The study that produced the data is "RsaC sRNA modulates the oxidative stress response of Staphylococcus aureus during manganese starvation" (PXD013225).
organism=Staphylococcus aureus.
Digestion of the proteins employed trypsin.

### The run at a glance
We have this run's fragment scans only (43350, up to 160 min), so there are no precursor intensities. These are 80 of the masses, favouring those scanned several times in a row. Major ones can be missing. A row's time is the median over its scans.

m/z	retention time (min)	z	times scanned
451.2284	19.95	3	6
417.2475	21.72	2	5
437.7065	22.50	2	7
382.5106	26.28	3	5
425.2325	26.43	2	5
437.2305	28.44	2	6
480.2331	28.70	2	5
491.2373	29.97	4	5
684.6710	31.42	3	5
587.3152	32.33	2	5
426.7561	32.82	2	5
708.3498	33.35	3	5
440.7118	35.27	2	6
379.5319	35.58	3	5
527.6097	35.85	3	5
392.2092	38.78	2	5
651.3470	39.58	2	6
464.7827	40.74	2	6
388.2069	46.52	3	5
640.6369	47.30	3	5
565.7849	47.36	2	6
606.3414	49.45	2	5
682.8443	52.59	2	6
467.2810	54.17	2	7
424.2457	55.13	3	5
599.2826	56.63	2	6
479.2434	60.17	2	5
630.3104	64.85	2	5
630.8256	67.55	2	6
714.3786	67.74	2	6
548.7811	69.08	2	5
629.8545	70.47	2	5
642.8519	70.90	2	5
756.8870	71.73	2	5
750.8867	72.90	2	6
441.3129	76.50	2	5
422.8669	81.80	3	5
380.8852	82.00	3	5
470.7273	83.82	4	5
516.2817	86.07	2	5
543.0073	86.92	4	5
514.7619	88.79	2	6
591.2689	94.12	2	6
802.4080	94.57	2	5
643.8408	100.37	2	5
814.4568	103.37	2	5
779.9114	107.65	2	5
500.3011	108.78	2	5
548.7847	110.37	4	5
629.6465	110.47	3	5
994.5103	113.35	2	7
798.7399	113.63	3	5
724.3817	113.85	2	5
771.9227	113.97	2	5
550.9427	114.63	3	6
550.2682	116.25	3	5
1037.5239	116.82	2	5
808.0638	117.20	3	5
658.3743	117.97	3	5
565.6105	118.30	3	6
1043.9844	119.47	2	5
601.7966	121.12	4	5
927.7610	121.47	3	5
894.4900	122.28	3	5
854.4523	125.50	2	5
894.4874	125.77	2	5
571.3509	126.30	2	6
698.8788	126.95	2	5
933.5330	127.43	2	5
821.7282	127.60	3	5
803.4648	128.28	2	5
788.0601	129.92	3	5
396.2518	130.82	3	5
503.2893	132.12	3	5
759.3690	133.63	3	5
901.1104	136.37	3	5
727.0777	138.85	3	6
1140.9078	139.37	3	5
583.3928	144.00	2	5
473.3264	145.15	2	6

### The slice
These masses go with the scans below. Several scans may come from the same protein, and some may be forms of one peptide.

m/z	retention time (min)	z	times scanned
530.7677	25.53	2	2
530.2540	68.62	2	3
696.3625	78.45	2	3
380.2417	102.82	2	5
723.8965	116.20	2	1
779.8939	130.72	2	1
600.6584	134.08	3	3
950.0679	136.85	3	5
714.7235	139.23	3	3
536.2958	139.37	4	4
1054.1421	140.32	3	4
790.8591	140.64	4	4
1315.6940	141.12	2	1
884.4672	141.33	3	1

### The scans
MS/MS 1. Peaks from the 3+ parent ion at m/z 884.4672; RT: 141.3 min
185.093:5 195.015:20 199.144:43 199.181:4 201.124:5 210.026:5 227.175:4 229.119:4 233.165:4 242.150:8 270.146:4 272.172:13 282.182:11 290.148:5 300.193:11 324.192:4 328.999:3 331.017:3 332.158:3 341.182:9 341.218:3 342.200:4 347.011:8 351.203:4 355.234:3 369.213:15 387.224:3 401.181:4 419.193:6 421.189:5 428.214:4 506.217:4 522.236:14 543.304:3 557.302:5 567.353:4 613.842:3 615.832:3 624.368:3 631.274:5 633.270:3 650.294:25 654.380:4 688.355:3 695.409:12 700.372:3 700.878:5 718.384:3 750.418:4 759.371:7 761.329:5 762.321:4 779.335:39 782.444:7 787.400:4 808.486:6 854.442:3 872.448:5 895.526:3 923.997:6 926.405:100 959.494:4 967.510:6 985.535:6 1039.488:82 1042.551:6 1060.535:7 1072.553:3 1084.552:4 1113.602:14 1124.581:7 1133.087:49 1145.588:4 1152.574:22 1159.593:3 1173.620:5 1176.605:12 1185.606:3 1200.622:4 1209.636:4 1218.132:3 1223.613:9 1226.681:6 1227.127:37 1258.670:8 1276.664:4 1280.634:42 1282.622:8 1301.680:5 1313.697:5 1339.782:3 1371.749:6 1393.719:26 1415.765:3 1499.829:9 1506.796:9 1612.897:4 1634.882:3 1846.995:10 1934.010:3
Assignments:
m/z 926.405: y7
m/z 1039.488: y8
m/z 1133.087: y20++
m/z 199.144: b2
m/z 1280.634: y11
m/z 779.335: y6
m/z 1227.127: y22++
m/z 1393.719: y12
m/z 650.294: y5
m/z 1152.574: y9
m/z 369.213: b4-H2O
m/z 522.236: y4
m/z 1176.605: y21++
m/z 282.182: b3-H2O
m/z 300.193: b3
m/z 1846.995: y16
m/z 1506.796: y13
m/z 1499.829: b15
m/z 1223.613: y10
m/z 341.182: internal PDK
m/z 242.150: internal LGA
m/z 1258.670: b12
m/z 1124.581: y20-NH3++
m/z 967.510: y17++
m/z 1371.749: b13
m/z 419.193: internal SPSF
m/z 923.997: y16++
m/z 421.189: y3
m/z 761.329: y6-H2O
m/z 631.274: internal PSFSPD
m/z 201.124: internal VT
m/z 185.093: internal SP
m/z 290.148: y2
m/z 567.353: internal PDKIL
m/z 750.418: b15++
m/z 1612.897: b16
m/z 199.181: internal IL-CO
m/z 1145.588: b11
m/z 1276.664: y23++
m/z 227.175: internal IL
m/z 1084.552: y19++
m/z 787.400: b8-H2O
m/z 428.214: internal SPDK
m/z 1218.132: y22-H2O++
m/z 355.234: internal ILGA
m/z 1634.882: y14
m/z 633.270: y5-NH3
m/z 700.372: b7-H2O
m/z 718.384: b7
m/z 387.224: b4
m/z 1934.010: y17
m/z 688.355: y12-H2O++
Candidates:
1. VVTSPSFSPDKILGAILFEQTMDR	very high

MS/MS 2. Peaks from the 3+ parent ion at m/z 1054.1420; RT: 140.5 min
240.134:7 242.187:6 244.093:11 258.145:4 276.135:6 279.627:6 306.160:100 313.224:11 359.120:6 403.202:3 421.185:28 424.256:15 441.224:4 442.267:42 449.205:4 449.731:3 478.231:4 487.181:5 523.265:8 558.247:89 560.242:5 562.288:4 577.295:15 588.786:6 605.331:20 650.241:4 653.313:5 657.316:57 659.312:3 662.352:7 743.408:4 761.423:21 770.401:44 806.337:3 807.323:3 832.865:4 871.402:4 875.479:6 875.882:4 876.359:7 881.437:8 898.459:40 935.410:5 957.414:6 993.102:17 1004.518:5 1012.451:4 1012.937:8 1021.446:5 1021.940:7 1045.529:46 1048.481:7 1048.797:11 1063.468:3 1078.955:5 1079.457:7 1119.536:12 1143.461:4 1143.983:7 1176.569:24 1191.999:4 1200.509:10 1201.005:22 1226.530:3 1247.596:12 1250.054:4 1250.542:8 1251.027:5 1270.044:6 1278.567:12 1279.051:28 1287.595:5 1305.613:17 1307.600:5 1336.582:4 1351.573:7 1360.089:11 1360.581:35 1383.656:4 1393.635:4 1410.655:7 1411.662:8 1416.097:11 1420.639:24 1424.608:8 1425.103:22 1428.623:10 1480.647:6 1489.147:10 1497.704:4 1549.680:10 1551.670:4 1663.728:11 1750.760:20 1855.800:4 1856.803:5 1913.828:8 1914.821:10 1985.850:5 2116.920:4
Assignments:
m/z 306.160: y2
m/z 558.247: y4
m/z 657.316: y5
m/z 1045.529: y8
m/z 770.401: y6
m/z 442.267: b4
m/z 898.459: y7
m/z 421.185: y3
m/z 1176.569: y9
m/z 1420.639: y11
m/z 1201.005: y19++ M+1
m/z 1425.103: y23++ M+1
m/z 761.423: b7
m/z 605.331: b5
m/z 1750.760: y14
m/z 1305.613: y10
m/z 424.256: b4-H2O
m/z 1247.596: b11
m/z 1119.536: b10
m/z 313.224: b3
m/z 1663.728: y13
m/z 1416.097: y23-NH3++
m/z 244.093: internal NE
m/z 1360.089: y22++
m/z 1914.821: y15 M+1
m/z 1200.509: y19++
m/z 1549.680: y12
m/z 1012.937: y16-NH3++
m/z 523.265: y8++
m/z 1411.662: b12 M+1
m/z 1424.608: y23++
m/z 1913.828: y15
m/z 881.437: y7-NH3
m/z 1079.457: y17++ M+1
m/z 1021.940: y16++ M+1
m/z 1410.655: b12
m/z 662.352: b6
m/z 1351.573: y22-NH3++
m/z 240.134: internal KE-H2O
m/z 242.187: internal LK
m/z 276.135: internal FQ
m/z 279.627: y4++
m/z 957.414: y15++
m/z 1270.044: y21-NH3++
m/z 359.120: internal NED
m/z 588.786: y9++
m/z 1004.518: b9
m/z 1856.803: b16 M+1
m/z 487.181: internal NEDQ
m/z 1021.446: y16++
m/z 653.313: y10++
m/z 1078.955: y17++
m/z 1287.595: y10-H2O
m/z 875.882: y14++
m/z 743.408: b7-H2O
m/z 1191.999: y19-NH3++
m/z 1497.704: b13
m/z 258.145: internal KE
m/z 1393.635: b12-NH3
m/z 1855.800: b16
m/z 449.205: internal EYGV
m/z 441.224: y7-NH3++
m/z 478.231: internal KEYG
m/z 449.731: y7++
Candidates:
1. ALKEYGVNEDQYSNEDEMFQLVHDMR	very high

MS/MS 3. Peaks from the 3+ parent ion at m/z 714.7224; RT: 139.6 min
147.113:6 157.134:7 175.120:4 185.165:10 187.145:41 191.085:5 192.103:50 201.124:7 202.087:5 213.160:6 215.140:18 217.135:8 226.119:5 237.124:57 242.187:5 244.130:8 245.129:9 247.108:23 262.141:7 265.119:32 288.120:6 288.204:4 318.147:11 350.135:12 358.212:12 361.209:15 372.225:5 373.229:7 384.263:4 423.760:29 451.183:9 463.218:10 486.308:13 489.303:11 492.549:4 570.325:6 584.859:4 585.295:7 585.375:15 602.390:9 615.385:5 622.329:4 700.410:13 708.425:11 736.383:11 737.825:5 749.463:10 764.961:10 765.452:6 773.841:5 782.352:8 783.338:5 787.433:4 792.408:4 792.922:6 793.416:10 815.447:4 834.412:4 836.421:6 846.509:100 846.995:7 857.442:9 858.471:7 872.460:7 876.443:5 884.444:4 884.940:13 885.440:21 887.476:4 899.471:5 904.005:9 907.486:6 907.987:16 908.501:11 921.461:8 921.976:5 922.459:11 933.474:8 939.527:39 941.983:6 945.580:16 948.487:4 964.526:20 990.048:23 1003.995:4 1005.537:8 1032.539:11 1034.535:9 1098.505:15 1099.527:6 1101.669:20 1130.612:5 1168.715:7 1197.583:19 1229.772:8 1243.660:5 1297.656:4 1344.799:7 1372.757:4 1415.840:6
Assignments:
m/z 846.509: y7
m/z 237.124: a2
m/z 939.527: y17++
m/z 265.119: b2
m/z 423.760: y7++
m/z 990.048: y18++
m/z 247.108: b2-H2O
m/z 1101.669: y10
m/z 1197.583: b11
m/z 945.580: y8
m/z 585.375: internal PFLKV
m/z 1098.505: b10
m/z 361.209: y3
m/z 486.308: internal PFLK
m/z 700.410: internal PFLKVD
m/z 358.212: internal PFL
m/z 350.135: internal ADY
m/z 489.303: y4
m/z 318.147: b3-H2O
m/z 708.425: y13++
m/z 764.961: y14++
m/z 463.218: internal ADYL
m/z 749.463: y6
m/z 904.005: y16++
m/z 245.129: internal PF
m/z 602.390: y5
m/z 451.183: b4
m/z 217.135: internal PF-CO
m/z 244.130: y2-H2O
m/z 1229.772: y11
m/z 1344.799: y12
m/z 262.141: y2
m/z 1415.840: y13
m/z 147.113: y1
m/z 288.120: internal TAD
m/z 615.385: y11++
m/z 242.187: internal LK
m/z 384.263: internal KGVV
Candidates:
1. YTADYLADKGVVPFLKVDK	very high

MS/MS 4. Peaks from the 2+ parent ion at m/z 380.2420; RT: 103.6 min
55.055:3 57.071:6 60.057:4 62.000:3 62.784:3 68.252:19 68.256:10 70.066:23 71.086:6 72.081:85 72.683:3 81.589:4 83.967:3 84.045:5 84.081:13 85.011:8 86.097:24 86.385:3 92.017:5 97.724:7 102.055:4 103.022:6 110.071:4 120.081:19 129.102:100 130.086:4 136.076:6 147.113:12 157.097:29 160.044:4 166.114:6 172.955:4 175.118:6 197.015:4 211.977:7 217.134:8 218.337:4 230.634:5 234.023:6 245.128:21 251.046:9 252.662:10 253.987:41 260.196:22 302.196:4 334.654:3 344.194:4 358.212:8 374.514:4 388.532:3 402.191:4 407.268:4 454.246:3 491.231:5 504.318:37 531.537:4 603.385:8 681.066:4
Assignments:
m/z 129.102: a2
m/z 72.081: imm V
m/z 504.318: y4
m/z 157.097: b2
m/z 86.097: imm L/I
m/z 70.066: imm P
m/z 260.196: y2
m/z 245.128: internal PF
m/z 120.081: imm F
m/z 84.081: imm K-NH3
m/z 147.113: y1
m/z 252.662: y4++
m/z 603.385: y5
m/z 358.212: internal PFL
m/z 217.134: internal PF-CO
m/z 130.086: y1-NH3
m/z 344.194: internal VPF
m/z 302.196: y5++
m/z 407.268: y3
Candidates:
1. GVVPFLK	very high

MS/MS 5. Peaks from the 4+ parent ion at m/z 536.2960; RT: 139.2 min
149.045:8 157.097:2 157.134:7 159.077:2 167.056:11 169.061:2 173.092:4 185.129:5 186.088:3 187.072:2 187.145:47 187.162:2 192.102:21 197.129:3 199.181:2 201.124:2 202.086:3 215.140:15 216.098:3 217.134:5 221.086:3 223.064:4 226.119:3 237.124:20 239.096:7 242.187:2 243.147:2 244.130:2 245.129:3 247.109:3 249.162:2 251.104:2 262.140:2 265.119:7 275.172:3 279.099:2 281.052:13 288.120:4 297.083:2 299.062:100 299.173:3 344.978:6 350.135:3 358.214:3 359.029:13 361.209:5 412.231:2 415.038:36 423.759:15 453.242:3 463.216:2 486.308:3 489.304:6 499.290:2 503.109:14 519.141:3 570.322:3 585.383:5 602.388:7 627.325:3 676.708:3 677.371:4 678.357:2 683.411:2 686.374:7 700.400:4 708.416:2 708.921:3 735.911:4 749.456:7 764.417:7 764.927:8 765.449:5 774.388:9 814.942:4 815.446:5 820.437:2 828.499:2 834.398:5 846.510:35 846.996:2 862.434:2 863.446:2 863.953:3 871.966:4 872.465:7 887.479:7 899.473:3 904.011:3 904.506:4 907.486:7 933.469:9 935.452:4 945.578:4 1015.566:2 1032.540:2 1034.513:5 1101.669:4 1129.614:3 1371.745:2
The same neutral mass as scan 3, at another charge and at about the same time. Recurring here: scan 3's y5, y6, y7, y7++, y8, y10, y13++ and y16++.
Assignments:
m/z 846.510: y7
m/z 237.124: a2
m/z 423.759: y7++
m/z 602.388: y5
m/z 749.456: y6
m/z 265.119: b2
m/z 489.304: y4
m/z 361.209: y3
m/z 1101.669: y10
m/z 904.506: y16++ M+1
m/z 945.578: y8
m/z 904.011: y16++
m/z 247.109: b2-H2O
m/z 708.921: y13++ M+1
m/z 262.140: y2
m/z 708.416: y13++
m/z 244.130: y2-H2O
m/z 828.499: y7-H2O
Candidates:
1. YTADYLADKGVVPFLKVDK	high

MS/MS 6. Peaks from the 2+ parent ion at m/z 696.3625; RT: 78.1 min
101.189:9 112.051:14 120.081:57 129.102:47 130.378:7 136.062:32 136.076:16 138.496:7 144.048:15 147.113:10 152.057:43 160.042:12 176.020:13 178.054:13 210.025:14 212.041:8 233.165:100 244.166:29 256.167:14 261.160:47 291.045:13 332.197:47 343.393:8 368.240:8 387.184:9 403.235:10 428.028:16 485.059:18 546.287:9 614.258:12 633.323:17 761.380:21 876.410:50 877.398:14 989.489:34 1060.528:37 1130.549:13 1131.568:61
Assignments:
m/z 233.165: a2
m/z 1131.568: y12
m/z 120.081: imm F
m/z 876.410: y9
m/z 332.197: b3
m/z 261.160: b2
m/z 129.102: y1-H2O
m/z 1060.528: y11
m/z 989.489: y10
m/z 244.166: y2
m/z 761.380: y8
m/z 633.323: y7
m/z 256.167: internal IAA
m/z 1130.549: b12-H2O
m/z 147.113: y1
m/z 403.235: b4
m/z 546.287: y6
Candidates:
1. FIAALDQSGGSTPK	very high

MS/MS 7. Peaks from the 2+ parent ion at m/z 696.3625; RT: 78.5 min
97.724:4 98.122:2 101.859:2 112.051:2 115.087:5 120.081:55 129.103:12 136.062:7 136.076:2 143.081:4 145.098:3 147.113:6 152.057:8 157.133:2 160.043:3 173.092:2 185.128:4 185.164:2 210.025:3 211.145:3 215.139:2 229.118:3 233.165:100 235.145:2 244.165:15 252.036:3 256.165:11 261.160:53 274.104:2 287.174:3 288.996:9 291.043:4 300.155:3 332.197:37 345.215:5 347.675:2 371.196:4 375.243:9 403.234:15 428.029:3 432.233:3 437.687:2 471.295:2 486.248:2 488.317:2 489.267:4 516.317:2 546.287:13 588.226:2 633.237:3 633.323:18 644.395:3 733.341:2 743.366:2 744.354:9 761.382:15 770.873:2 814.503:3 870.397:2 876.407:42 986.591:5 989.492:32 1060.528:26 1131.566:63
The same precursor as scan 6 and at about the same time. Shared peaks include scan 6's y2, y6, y7, y8, y9, y10, y11 and y12.
Assignments:
m/z 233.165: a2
m/z 1131.566: y12
m/z 120.081: imm F
m/z 261.160: b2
m/z 876.407: y9
m/z 332.197: b3
m/z 989.492: y10
m/z 1060.528: y11
m/z 633.323: y7
m/z 403.234: b4
m/z 761.382: y8
m/z 244.165: y2
m/z 546.287: y6
m/z 129.103: y1-H2O
m/z 256.165: internal IAA
m/z 744.354: y8-NH3
m/z 147.113: y1
m/z 345.215: y3
m/z 115.087: internal AA-CO
m/z 185.128: internal IA
m/z 143.081: internal AA
m/z 371.196: internal AALD
m/z 489.267: y5
m/z 300.155: internal ALD
m/z 229.118: internal LD
m/z 743.366: y8-H2O
m/z 516.317: b5
m/z 157.133: internal IA-CO
m/z 486.248: y10-H2O++
Candidates:
1. FIAALDQSGGSTPK	very high

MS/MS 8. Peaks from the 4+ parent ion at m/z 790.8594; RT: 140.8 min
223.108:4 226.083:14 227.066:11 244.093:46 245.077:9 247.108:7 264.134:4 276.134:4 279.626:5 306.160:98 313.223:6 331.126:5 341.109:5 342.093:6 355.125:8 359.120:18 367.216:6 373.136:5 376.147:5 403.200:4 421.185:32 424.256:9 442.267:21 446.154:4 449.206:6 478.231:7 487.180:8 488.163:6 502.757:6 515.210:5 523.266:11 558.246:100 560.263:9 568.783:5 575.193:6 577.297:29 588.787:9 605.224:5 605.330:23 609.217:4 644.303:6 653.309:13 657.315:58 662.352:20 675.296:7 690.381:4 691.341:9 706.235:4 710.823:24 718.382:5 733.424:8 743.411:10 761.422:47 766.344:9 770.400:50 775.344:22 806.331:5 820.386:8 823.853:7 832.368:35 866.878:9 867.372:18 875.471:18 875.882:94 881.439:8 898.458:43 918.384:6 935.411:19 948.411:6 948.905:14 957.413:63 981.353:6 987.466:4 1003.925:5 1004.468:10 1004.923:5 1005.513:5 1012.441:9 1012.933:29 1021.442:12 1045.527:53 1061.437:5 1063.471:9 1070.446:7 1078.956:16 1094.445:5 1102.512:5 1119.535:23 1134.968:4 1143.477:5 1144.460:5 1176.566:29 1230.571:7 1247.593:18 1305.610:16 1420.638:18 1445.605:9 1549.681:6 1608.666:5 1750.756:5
Same neutral mass as scan 2, at another charge and at about the same time. Recurring here: scan 2's y10++, y11, y12, y14, y14++, y15++, y16++ and y17++.
Assignments:
m/z 558.246: y4
m/z 306.160: y2
m/z 875.882: y14++
m/z 957.413: y15++
m/z 657.315: y5
m/z 1045.527: y8
m/z 770.400: y6
m/z 761.422: b7
m/z 244.093: internal NE
m/z 898.458: y7
m/z 832.368: y13++
m/z 421.185: y3
m/z 1012.933: y16-NH3++
m/z 1176.566: y9
m/z 710.823: y11++
m/z 1119.535: b10
m/z 605.330: b5
m/z 775.344: y12++
m/z 442.267: b4
m/z 662.352: b6
m/z 867.372: y14-NH3++
m/z 1247.593: b11
m/z 359.120: internal NED
m/z 875.471: b8
m/z 1420.638: y11
m/z 1078.956: y17++
m/z 1305.610: y10
m/z 948.905: y15-NH3++
m/z 226.083: internal NE-H2O
m/z 653.309: y10++
m/z 1021.442: y16++
m/z 523.266: y8++
m/z 227.066: internal ED-H2O
m/z 743.411: b7-H2O
m/z 245.077: internal ED
m/z 766.344: y12-H2O++
m/z 588.787: y9++
m/z 424.256: b4-H2O
m/z 1012.441: y16-H2O++
m/z 866.878: y14-H2O++
m/z 487.180: internal NEDQ
m/z 881.439: y7-NH3
m/z 733.424: a7
m/z 355.125: internal EDQ-H2O
m/z 478.231: internal KEYG
m/z 1070.446: y17-NH3++
m/z 823.853: y13-NH3++
m/z 1230.571: b11-NH3
m/z 1549.681: y12
m/z 948.411: y15-H2O++
m/z 313.223: b3
m/z 488.163: internal NEDE
m/z 502.757: b9++
m/z 449.206: internal EYGV
m/z 644.303: y10-H2O++
m/z 1750.756: y14
m/z 1143.477: y18++
m/z 341.109: internal NED-H2O
m/z 279.626: y4++
m/z 373.136: internal EDQ
m/z 331.126: internal SNE
m/z 1102.512: b10-NH3
m/z 1134.968: y18-NH3++
m/z 276.134: internal FQ
m/z 446.154: internal SNED
Candidates:
1. ALKEYGVNEDQYSNEDEMFQLVHDMR	very high

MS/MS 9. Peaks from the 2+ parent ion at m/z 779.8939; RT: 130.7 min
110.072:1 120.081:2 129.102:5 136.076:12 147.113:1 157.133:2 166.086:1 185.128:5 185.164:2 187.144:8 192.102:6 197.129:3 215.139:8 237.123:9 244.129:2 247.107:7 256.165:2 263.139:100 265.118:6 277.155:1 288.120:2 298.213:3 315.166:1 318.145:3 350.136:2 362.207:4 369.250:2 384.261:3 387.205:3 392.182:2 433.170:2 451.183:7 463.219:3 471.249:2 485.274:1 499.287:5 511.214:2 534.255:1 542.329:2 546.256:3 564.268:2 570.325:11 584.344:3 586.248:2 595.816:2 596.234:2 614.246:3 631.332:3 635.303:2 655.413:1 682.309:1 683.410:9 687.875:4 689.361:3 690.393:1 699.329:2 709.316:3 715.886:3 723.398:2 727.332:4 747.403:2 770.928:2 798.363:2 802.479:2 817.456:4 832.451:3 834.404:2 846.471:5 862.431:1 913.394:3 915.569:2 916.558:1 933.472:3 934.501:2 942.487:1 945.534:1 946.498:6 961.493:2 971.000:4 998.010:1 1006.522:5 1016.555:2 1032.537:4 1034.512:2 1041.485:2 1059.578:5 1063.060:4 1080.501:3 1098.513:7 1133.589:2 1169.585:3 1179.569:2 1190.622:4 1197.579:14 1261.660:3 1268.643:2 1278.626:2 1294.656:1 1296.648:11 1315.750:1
Compared with scan 3, the neutral mass is about 583.37 Da lighter. The peaks in common include scan 3's b2, b4, b10 and b11. Shifted by that mass: that scan's y6 to 166.086 (y1 here), y7 to 263.139 (y2 here), y8 to 362.207 (y3 here), y13 to 832.451 (y8 here).
Assignments:
m/z 263.139: y2
m/z 1197.579: b11
m/z 136.076: imm Y
m/z 1296.648: b12
m/z 237.123: a2
m/z 451.183: b4
m/z 247.107: b2-H2O
m/z 1098.513: b10
m/z 265.118: b2
m/z 185.128: internal LA
m/z 362.207: y3
m/z 727.332: b6
m/z 384.261: internal KGVV
m/z 318.145: b3-H2O
m/z 1169.585: a11
m/z 832.451: y8
m/z 913.394: b8
m/z 689.361: y13-H2O++
m/z 709.316: b6-H2O
m/z 463.219: internal ADYL
m/z 197.129: internal VP
m/z 614.246: b5
m/z 1080.501: b10-H2O
m/z 350.136: internal ADY
m/z 586.248: a5
m/z 798.363: b7
m/z 157.133: internal LA-CO
m/z 596.234: b5-H2O
m/z 288.120: internal TAD
m/z 392.182: internal DYL
m/z 1268.643: a12
m/z 256.165: internal GVV
m/z 1041.485: b9
m/z 1278.626: b12-H2O
m/z 433.170: b4-H2O
m/z 1179.569: b11-H2O
m/z 244.129: internal DK
m/z 120.081: imm F
m/z 945.534: y9
m/z 1294.656: y12
m/z 315.166: internal ADK
m/z 277.155: internal YL
m/z 166.086: y1
Candidates:
1. YTADYLADKGVVPF	very high

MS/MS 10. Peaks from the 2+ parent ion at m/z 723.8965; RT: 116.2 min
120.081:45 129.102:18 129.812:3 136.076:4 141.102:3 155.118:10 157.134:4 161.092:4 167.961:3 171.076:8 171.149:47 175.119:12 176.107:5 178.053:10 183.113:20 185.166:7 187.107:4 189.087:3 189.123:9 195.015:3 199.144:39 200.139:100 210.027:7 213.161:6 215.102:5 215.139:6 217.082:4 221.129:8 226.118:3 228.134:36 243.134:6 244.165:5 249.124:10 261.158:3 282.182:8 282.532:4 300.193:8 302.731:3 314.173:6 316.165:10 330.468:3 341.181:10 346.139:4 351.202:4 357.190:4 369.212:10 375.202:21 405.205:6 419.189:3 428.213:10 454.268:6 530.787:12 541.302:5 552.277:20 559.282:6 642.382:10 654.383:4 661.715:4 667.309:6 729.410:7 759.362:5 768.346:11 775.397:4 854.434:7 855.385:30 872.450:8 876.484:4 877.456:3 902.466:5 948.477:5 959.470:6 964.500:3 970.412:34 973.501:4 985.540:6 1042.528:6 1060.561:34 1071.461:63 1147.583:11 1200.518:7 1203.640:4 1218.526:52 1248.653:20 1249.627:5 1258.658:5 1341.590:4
Relative to scan 1, this peptide measures about 1204.60 Da lighter. Shared peaks include that scan's b2, b3 and b12. Moved by the same mass, divided by the ion's charge: that scan's y12 to 189.123 (y2 here), y16 to 642.382 (y6 here), y17 to 729.410 (y7 here), y20++ to 530.787 (y10++ here).
Assignments:
m/z 171.149: a2
m/z 120.081: imm F
m/z 199.144: b2
m/z 1060.561: y10
m/z 1248.653: y12
m/z 530.787: y10++
m/z 1147.583: y11
m/z 642.382: y6
m/z 369.212: b4-H2O
m/z 428.213: internal SPDK
m/z 341.181: internal PDK
m/z 189.123: y2
m/z 282.182: b3-H2O
m/z 300.193: b3
m/z 729.410: y7
m/z 454.268: internal PDKI
m/z 1258.658: b12
m/z 902.466: b9
m/z 876.484: y8
Candidates:
1. VVTSPSFSPDKILG	very high

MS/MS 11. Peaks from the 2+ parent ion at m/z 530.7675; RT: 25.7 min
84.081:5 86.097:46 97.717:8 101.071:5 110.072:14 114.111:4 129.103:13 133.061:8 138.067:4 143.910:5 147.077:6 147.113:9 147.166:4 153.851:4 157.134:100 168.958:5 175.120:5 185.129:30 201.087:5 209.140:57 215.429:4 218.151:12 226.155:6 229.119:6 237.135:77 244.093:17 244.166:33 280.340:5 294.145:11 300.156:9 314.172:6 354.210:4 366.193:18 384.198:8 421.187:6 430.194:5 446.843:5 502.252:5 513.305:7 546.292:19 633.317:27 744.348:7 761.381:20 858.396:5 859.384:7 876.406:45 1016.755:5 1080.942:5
Relative to scan 6, the neutral mass is about 331.19 Da lighter. Shared peaks include that scan's y1, y2, y6, y7, y8 and y9.
Assignments:
m/z 157.134: a2
m/z 86.097: imm L/I
m/z 876.406: y9
m/z 244.166: y2
m/z 185.129: b2
m/z 633.317: y7
m/z 761.381: y8
m/z 546.292: y6
m/z 244.093: internal DQ
m/z 129.103: y1-H2O
m/z 147.113: y1
m/z 300.156: b3
m/z 859.384: y9-NH3
m/z 744.348: y8-NH3
m/z 226.155: y2-H2O
m/z 229.119: internal LD
m/z 84.081: imm K-NH3
m/z 101.071: imm Q
m/z 430.194: y9-NH3++
m/z 858.396: y9-H2O
Candidates:
1. ALDQSGGSTPK	very high

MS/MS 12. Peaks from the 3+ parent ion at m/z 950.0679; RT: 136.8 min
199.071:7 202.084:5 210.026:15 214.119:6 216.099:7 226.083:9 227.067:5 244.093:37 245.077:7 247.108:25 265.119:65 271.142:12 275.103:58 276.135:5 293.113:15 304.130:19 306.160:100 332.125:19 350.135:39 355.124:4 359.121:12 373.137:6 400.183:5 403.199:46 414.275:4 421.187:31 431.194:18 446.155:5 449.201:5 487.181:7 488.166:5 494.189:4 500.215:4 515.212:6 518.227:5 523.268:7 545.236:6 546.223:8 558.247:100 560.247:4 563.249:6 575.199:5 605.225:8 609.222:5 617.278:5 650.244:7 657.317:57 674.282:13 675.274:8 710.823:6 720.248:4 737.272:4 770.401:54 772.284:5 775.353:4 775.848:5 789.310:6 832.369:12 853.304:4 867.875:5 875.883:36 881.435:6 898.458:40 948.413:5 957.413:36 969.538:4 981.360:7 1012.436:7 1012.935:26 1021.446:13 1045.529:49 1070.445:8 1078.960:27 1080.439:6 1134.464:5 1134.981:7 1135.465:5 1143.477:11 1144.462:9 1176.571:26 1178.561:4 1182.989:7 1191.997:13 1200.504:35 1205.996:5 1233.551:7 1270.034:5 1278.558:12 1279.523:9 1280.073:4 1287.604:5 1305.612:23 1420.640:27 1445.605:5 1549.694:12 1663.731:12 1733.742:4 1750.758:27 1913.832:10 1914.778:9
Relative to scan 2, the neutral mass is about 312.22 Da lighter. Recurring here: scan 2's y13, y14, y14++, y15, y15++, y16++, y17++ and y19++. Moved by the same mass: scan 2's b5 to 293.113 (b2 here), b6 to 350.135 (b3 here), b7 to 449.201 (b4 here).
Assignments:
m/z 558.247: y4
m/z 306.160: y2
m/z 265.119: a2
m/z 275.103: b2-H2O
m/z 657.317: y5
m/z 770.401: y6
m/z 1045.529: y8
m/z 898.458: y7
m/z 350.135: b3
m/z 244.093: internal NE
m/z 875.883: y14++
m/z 957.413: y15++
m/z 1200.504: y19++
m/z 421.187: y3
m/z 1750.758: y14
m/z 1420.640: y11
m/z 1078.960: y17++
m/z 1012.935: y16-NH3++
m/z 1176.571: y9
m/z 1305.612: y10
m/z 332.125: b3-H2O
m/z 431.194: b4-H2O
m/z 293.113: b2
m/z 1021.446: y16++
m/z 674.282: b6-H2O
m/z 1191.997: y19-NH3++
m/z 1663.731: y13
m/z 832.369: y13++
m/z 359.121: internal NED
m/z 1278.558: y21++
m/z 1549.694: y12
m/z 271.142: internal GVN
m/z 1143.477: y18++
m/z 1913.832: y15
m/z 226.083: internal NE-H2O
m/z 1070.445: y17-NH3++
m/z 546.223: b5-NH3
m/z 1012.436: y16-H2O++
m/z 523.268: y8++
m/z 487.181: internal NEDQ
m/z 216.099: internal NE-CO
m/z 245.077: internal ED
m/z 1080.439: b9-H2O
m/z 881.435: y7-NH3
m/z 214.119: internal VN
m/z 710.823: y11++
m/z 373.137: internal EDQ
m/z 563.249: b5
m/z 789.310: b7-H2O
m/z 545.236: b5-H2O
m/z 449.201: b4
m/z 1270.034: y21-NH3++
m/z 488.166: internal NEDE
m/z 1134.464: y18-H2O++
m/z 1287.604: y10-H2O
m/z 948.413: y15-H2O++
m/z 227.067: internal ED-H2O
m/z 446.155: internal SNED
m/z 276.135: internal FQ
m/z 202.084: internal SN
m/z 775.848: y12++ M+1
m/z 1205.996: b20-NH3++
m/z 400.183: internal GVNE
m/z 1733.742: y14-NH3
m/z 355.124: internal EDQ-H2O
m/z 775.353: y12++
m/z 494.189: internal DQYS
Candidates:
1. EYGVNEDQYSNEDEMFQLVHDMR	very high

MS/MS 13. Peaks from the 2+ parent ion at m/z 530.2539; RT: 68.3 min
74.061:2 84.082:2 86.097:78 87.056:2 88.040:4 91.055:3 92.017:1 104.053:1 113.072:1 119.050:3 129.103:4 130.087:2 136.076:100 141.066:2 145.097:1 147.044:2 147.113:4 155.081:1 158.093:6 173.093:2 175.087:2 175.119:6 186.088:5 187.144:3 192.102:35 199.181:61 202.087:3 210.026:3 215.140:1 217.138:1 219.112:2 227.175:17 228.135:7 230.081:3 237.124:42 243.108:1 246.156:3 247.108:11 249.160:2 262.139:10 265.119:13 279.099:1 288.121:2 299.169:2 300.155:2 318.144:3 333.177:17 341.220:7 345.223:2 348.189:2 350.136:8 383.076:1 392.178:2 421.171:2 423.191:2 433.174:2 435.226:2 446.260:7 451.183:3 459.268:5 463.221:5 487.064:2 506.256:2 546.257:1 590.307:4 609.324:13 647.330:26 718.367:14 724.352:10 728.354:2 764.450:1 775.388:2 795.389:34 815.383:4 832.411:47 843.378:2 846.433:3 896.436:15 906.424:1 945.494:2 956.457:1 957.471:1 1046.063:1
Compared with scan 9, the neutral mass is about 499.28 Da lighter. The peaks in common include scan 9's b2 and b4. Moved by the same mass: scan 9's y8 to 333.177 (y3 here), y9 to 446.260 (y4 here), y12 to 795.389 (y7 here).
Assignments:
m/z 136.076: imm Y
m/z 86.097: imm L/I
m/z 237.124: a2
m/z 795.389: y7
m/z 333.177: y3
m/z 896.436: y8
m/z 265.119: b2
m/z 609.324: y5
m/z 247.108: b2-H2O
m/z 262.139: y2
m/z 724.352: y6
m/z 350.136: internal ADY
m/z 446.260: y4
m/z 463.221: internal ADYL
m/z 147.113: y1
m/z 129.103: y1-H2O
m/z 88.040: imm D
m/z 451.183: b4
m/z 318.144: b3-H2O
m/z 433.174: b4-H2O
m/z 288.121: internal TAD
m/z 84.082: imm K-NH3
m/z 348.189: internal YLA
m/z 130.087: y1-NH3
m/z 300.155: internal LAD
m/z 173.093: internal TA
m/z 74.061: imm T
m/z 145.097: internal TA-CO
m/z 279.099: internal DY
m/z 155.081: internal TA-H2O
Candidates:
1. YTADYLADK	very high
Probable co-eluting peptide: LINAGMNVAR [z=2] - y1 175.119, b2 227.175, y2 246.156, b3 341.220, y3 345.223, y4 459.268, y5 590.307, y6 647.330, y7 718.367, y8 832.411, y9 945.494

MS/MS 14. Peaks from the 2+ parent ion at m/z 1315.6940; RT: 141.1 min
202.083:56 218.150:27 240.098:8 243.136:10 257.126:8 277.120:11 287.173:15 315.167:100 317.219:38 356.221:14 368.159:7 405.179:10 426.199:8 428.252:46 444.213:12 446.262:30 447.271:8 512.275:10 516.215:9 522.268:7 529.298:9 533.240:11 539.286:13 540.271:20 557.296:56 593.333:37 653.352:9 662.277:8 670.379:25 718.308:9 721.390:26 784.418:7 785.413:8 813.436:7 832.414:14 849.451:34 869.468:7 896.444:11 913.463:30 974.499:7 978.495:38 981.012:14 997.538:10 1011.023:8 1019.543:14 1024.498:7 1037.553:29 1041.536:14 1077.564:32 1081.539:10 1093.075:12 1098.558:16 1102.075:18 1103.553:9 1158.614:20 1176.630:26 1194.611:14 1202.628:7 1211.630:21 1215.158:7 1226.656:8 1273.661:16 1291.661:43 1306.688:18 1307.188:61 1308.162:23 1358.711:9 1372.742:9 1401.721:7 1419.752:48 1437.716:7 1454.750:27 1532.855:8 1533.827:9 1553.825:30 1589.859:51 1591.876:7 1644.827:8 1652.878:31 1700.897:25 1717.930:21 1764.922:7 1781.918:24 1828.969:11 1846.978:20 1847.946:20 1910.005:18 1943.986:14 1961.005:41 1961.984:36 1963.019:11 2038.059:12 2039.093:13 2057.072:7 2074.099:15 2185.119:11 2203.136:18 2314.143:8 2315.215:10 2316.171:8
Assignments:
m/z 315.167: b3
m/z 1307.188: precursor-NH3++
m/z 557.296: b5
m/z 202.083: b2
m/z 1589.859: y14
m/z 1419.752: y12
m/z 428.252: b4
m/z 1291.661: y11
m/z 1961.005: y17
m/z 317.219: y3
m/z 978.495: y8
m/z 593.333: y5
m/z 849.451: y7
m/z 1077.564: y9
m/z 1652.878: b15
m/z 446.262: y4
m/z 1553.825: b14
m/z 913.463: b8
m/z 1037.553: y18++
m/z 218.150: y2
m/z 1454.750: b13
m/z 721.390: y6
m/z 1176.630: y10
m/z 670.379: b6
m/z 1700.897: y15-NH3
m/z 1781.918: b16
m/z 1211.630: b11
m/z 1717.930: y15
m/z 1846.978: y16
m/z 1158.614: y20++
m/z 540.271: b5-NH3
m/z 1102.075: y19++
m/z 1306.688: precursor-H2O++
m/z 1910.005: b17
m/z 2203.136: y19
m/z 1273.661: y11-H2O
m/z 1098.558: b10
m/z 2074.099: y18
m/z 287.173: a3
m/z 981.012: y17++
m/z 1943.986: y17-NH3
m/z 1194.611: b11-NH3
m/z 1041.536: b9
m/z 1019.543: b18++
m/z 356.221: internal ILE
m/z 832.414: y7-NH3
m/z 539.286: b5-H2O
m/z 2038.059: b18
m/z 1093.075: b19++
m/z 277.120: internal FE
m/z 533.240: internal EQQF
m/z 896.444: b8-NH3
m/z 2185.119: b19
m/z 1828.969: y16-H2O
m/z 405.179: internal QFE
m/z 243.136: internal LE
m/z 1081.539: b10-NH3
m/z 529.298: a5
m/z 653.352: b6-NH3
m/z 1532.855: y13
m/z 2314.143: b20
m/z 1011.023: b18-NH3++
m/z 257.126: internal QQ
m/z 1215.158: y21++
m/z 1401.721: y12-H2O
m/z 2057.072: y18-NH3
m/z 1024.498: b9-NH3
m/z 784.418: b7
m/z 1764.922: b16-NH3
m/z 1437.716: b13-NH3
Candidates:
1. SNILELNEQGIKDVVEQQFEVAK	very high

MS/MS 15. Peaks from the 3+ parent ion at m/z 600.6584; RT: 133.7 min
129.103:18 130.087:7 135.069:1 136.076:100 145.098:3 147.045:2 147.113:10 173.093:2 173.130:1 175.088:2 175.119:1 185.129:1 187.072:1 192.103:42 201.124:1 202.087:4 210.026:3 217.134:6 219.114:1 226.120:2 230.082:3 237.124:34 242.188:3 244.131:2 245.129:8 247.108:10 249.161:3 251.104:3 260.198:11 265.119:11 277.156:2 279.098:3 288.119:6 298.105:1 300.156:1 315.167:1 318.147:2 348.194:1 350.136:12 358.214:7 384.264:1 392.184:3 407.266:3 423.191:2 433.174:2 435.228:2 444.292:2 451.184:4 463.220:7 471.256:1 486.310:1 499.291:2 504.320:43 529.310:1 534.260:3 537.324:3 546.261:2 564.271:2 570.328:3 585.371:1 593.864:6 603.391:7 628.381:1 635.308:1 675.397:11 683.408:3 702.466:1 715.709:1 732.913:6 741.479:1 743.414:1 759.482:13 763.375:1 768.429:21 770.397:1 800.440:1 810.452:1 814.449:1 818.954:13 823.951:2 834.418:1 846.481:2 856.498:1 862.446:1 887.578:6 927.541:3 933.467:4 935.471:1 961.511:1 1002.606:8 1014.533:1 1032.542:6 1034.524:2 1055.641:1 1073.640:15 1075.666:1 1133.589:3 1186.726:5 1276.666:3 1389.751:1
Compared with scan 9, this peptide measures about 241.18 Da heavier. Recurring here: scan 9's b2 and b4. Moved by the same mass: scan 9's y1 to 407.266 (y3 here), y2 to 504.320 (y4 here), y3 to 603.391 (y5 here), y8 to 1073.640 (y10 here), y9 to 1186.726 (y11 here).
Assignments:
m/z 136.076: imm Y
m/z 504.320: y4
m/z 237.124: a2
m/z 768.429: y14++
m/z 129.103: y1-H2O
m/z 1073.640: y10
m/z 818.954: y15++
m/z 759.482: y7
m/z 350.136: internal ADY
m/z 675.397: y12++
m/z 260.198: y2
m/z 265.119: b2
m/z 247.108: b2-H2O
m/z 147.113: y1
m/z 245.129: internal PF
m/z 1002.606: y9
m/z 130.087: y1-NH3
m/z 603.391: y5
m/z 358.214: internal PFL
m/z 463.220: internal ADYL
m/z 732.913: y13++
m/z 288.119: internal TAD
m/z 593.864: y11++
m/z 217.134: internal PF-CO
m/z 887.578: y8
m/z 1186.726: y11
m/z 451.184: b4
m/z 251.104: internal DY-CO
m/z 407.266: y3
m/z 537.324: y10++
m/z 279.098: internal DY
m/z 145.098: internal TA-CO
m/z 392.184: internal DYL
m/z 242.188: y2-H2O
m/z 249.161: internal YL-CO
m/z 423.191: a4
m/z 244.131: internal DK
m/z 173.093: internal TA
m/z 277.156: internal YL
m/z 318.147: b3-H2O
m/z 444.292: y8++
m/z 433.174: b4-H2O
m/z 300.156: internal LAD
m/z 185.129: internal LA
m/z 702.466: y6
m/z 486.310: y4-H2O
m/z 384.264: internal KGVV
m/z 315.167: internal ADK
m/z 187.072: internal AD
m/z 1055.641: y10-H2O
m/z 348.194: internal YLA
Candidates:
1. YTADYLADKGVVPFLK	very high

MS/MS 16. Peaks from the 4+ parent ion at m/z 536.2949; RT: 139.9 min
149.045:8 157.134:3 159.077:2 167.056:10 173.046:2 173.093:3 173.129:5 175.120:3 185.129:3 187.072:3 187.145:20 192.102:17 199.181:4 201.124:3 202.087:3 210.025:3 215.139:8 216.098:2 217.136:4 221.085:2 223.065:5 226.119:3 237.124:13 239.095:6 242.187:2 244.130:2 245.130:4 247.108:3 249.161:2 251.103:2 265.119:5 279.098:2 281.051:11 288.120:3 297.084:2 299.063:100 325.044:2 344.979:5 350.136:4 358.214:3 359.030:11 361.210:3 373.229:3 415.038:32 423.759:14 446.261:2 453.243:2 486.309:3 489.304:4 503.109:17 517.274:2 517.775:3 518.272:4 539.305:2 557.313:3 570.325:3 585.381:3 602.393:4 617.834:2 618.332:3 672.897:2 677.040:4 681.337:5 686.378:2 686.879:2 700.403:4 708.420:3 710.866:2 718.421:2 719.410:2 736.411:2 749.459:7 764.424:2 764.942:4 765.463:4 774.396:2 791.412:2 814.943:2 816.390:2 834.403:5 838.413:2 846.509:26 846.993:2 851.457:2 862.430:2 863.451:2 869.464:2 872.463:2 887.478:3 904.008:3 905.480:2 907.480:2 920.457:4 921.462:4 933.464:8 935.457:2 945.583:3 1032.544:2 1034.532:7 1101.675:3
The same precursor as scan 5. The peaks in common include scan 5's y5, y6, y7, y7++, y8, y10, y13++ and y16++.
Assignments:
m/z 846.509: y7
m/z 423.759: y7++
m/z 237.124: a2
m/z 749.459: y6
m/z 265.119: b2
m/z 602.393: y5
m/z 489.304: y4
m/z 247.108: b2-H2O
m/z 361.210: y3
m/z 708.420: y13++
m/z 1101.675: y10
m/z 904.008: y16++
m/z 945.583: y8
m/z 244.130: y2-H2O
m/z 672.897: y12++
Candidates:
1. YTADYLADKGVVPFLKVDK	very high
Probable co-eluting peptide: KMIPSYGESLIEDEKLMR [z=4] - y1 175.120, b3 373.229, b5 557.313, y6 791.412, y7 920.457

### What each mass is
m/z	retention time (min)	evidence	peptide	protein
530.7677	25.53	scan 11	ALDQSGGSTPK	fda
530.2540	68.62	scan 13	YTADYLADK	fda
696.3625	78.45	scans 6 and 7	FIAALDQSGGSTPK	fda
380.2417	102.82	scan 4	GVVPFLK	fda
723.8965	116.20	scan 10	VVTSPSFSPDKILG	fda
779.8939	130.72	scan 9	YTADYLADKGVVPF	fda
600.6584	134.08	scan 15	YTADYLADKGVVPFLK	fda
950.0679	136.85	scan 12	EYGVNEDQYSNEDEMFQLVHDMR	fda
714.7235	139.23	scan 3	YTADYLADKGVVPFLKVDK	fda
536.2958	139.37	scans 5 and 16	YTADYLADKGVVPFLKVDK	fda
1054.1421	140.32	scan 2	ALKEYGVNEDQYSNEDEMFQLVHDMR	fda
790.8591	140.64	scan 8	ALKEYGVNEDQYSNEDEMFQLVHDMR	fda
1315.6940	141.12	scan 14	SNILELNEQGIKDVVEQQFEVAK	fda
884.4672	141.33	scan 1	VVTSPSFSPDKILGAILFEQTMDR	fda

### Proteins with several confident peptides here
- Scans 1, 2, 3, 4, 5, 6, 7, 8, 9, 10, 11, 12, 13, 14, 15 and 16: 12 peptides of Fructose-bisphosphate aldolase class 1 (fda, P67472). These scans cover residues 15-54, 57-80, 86-104 and 141-163 of its 296 residues.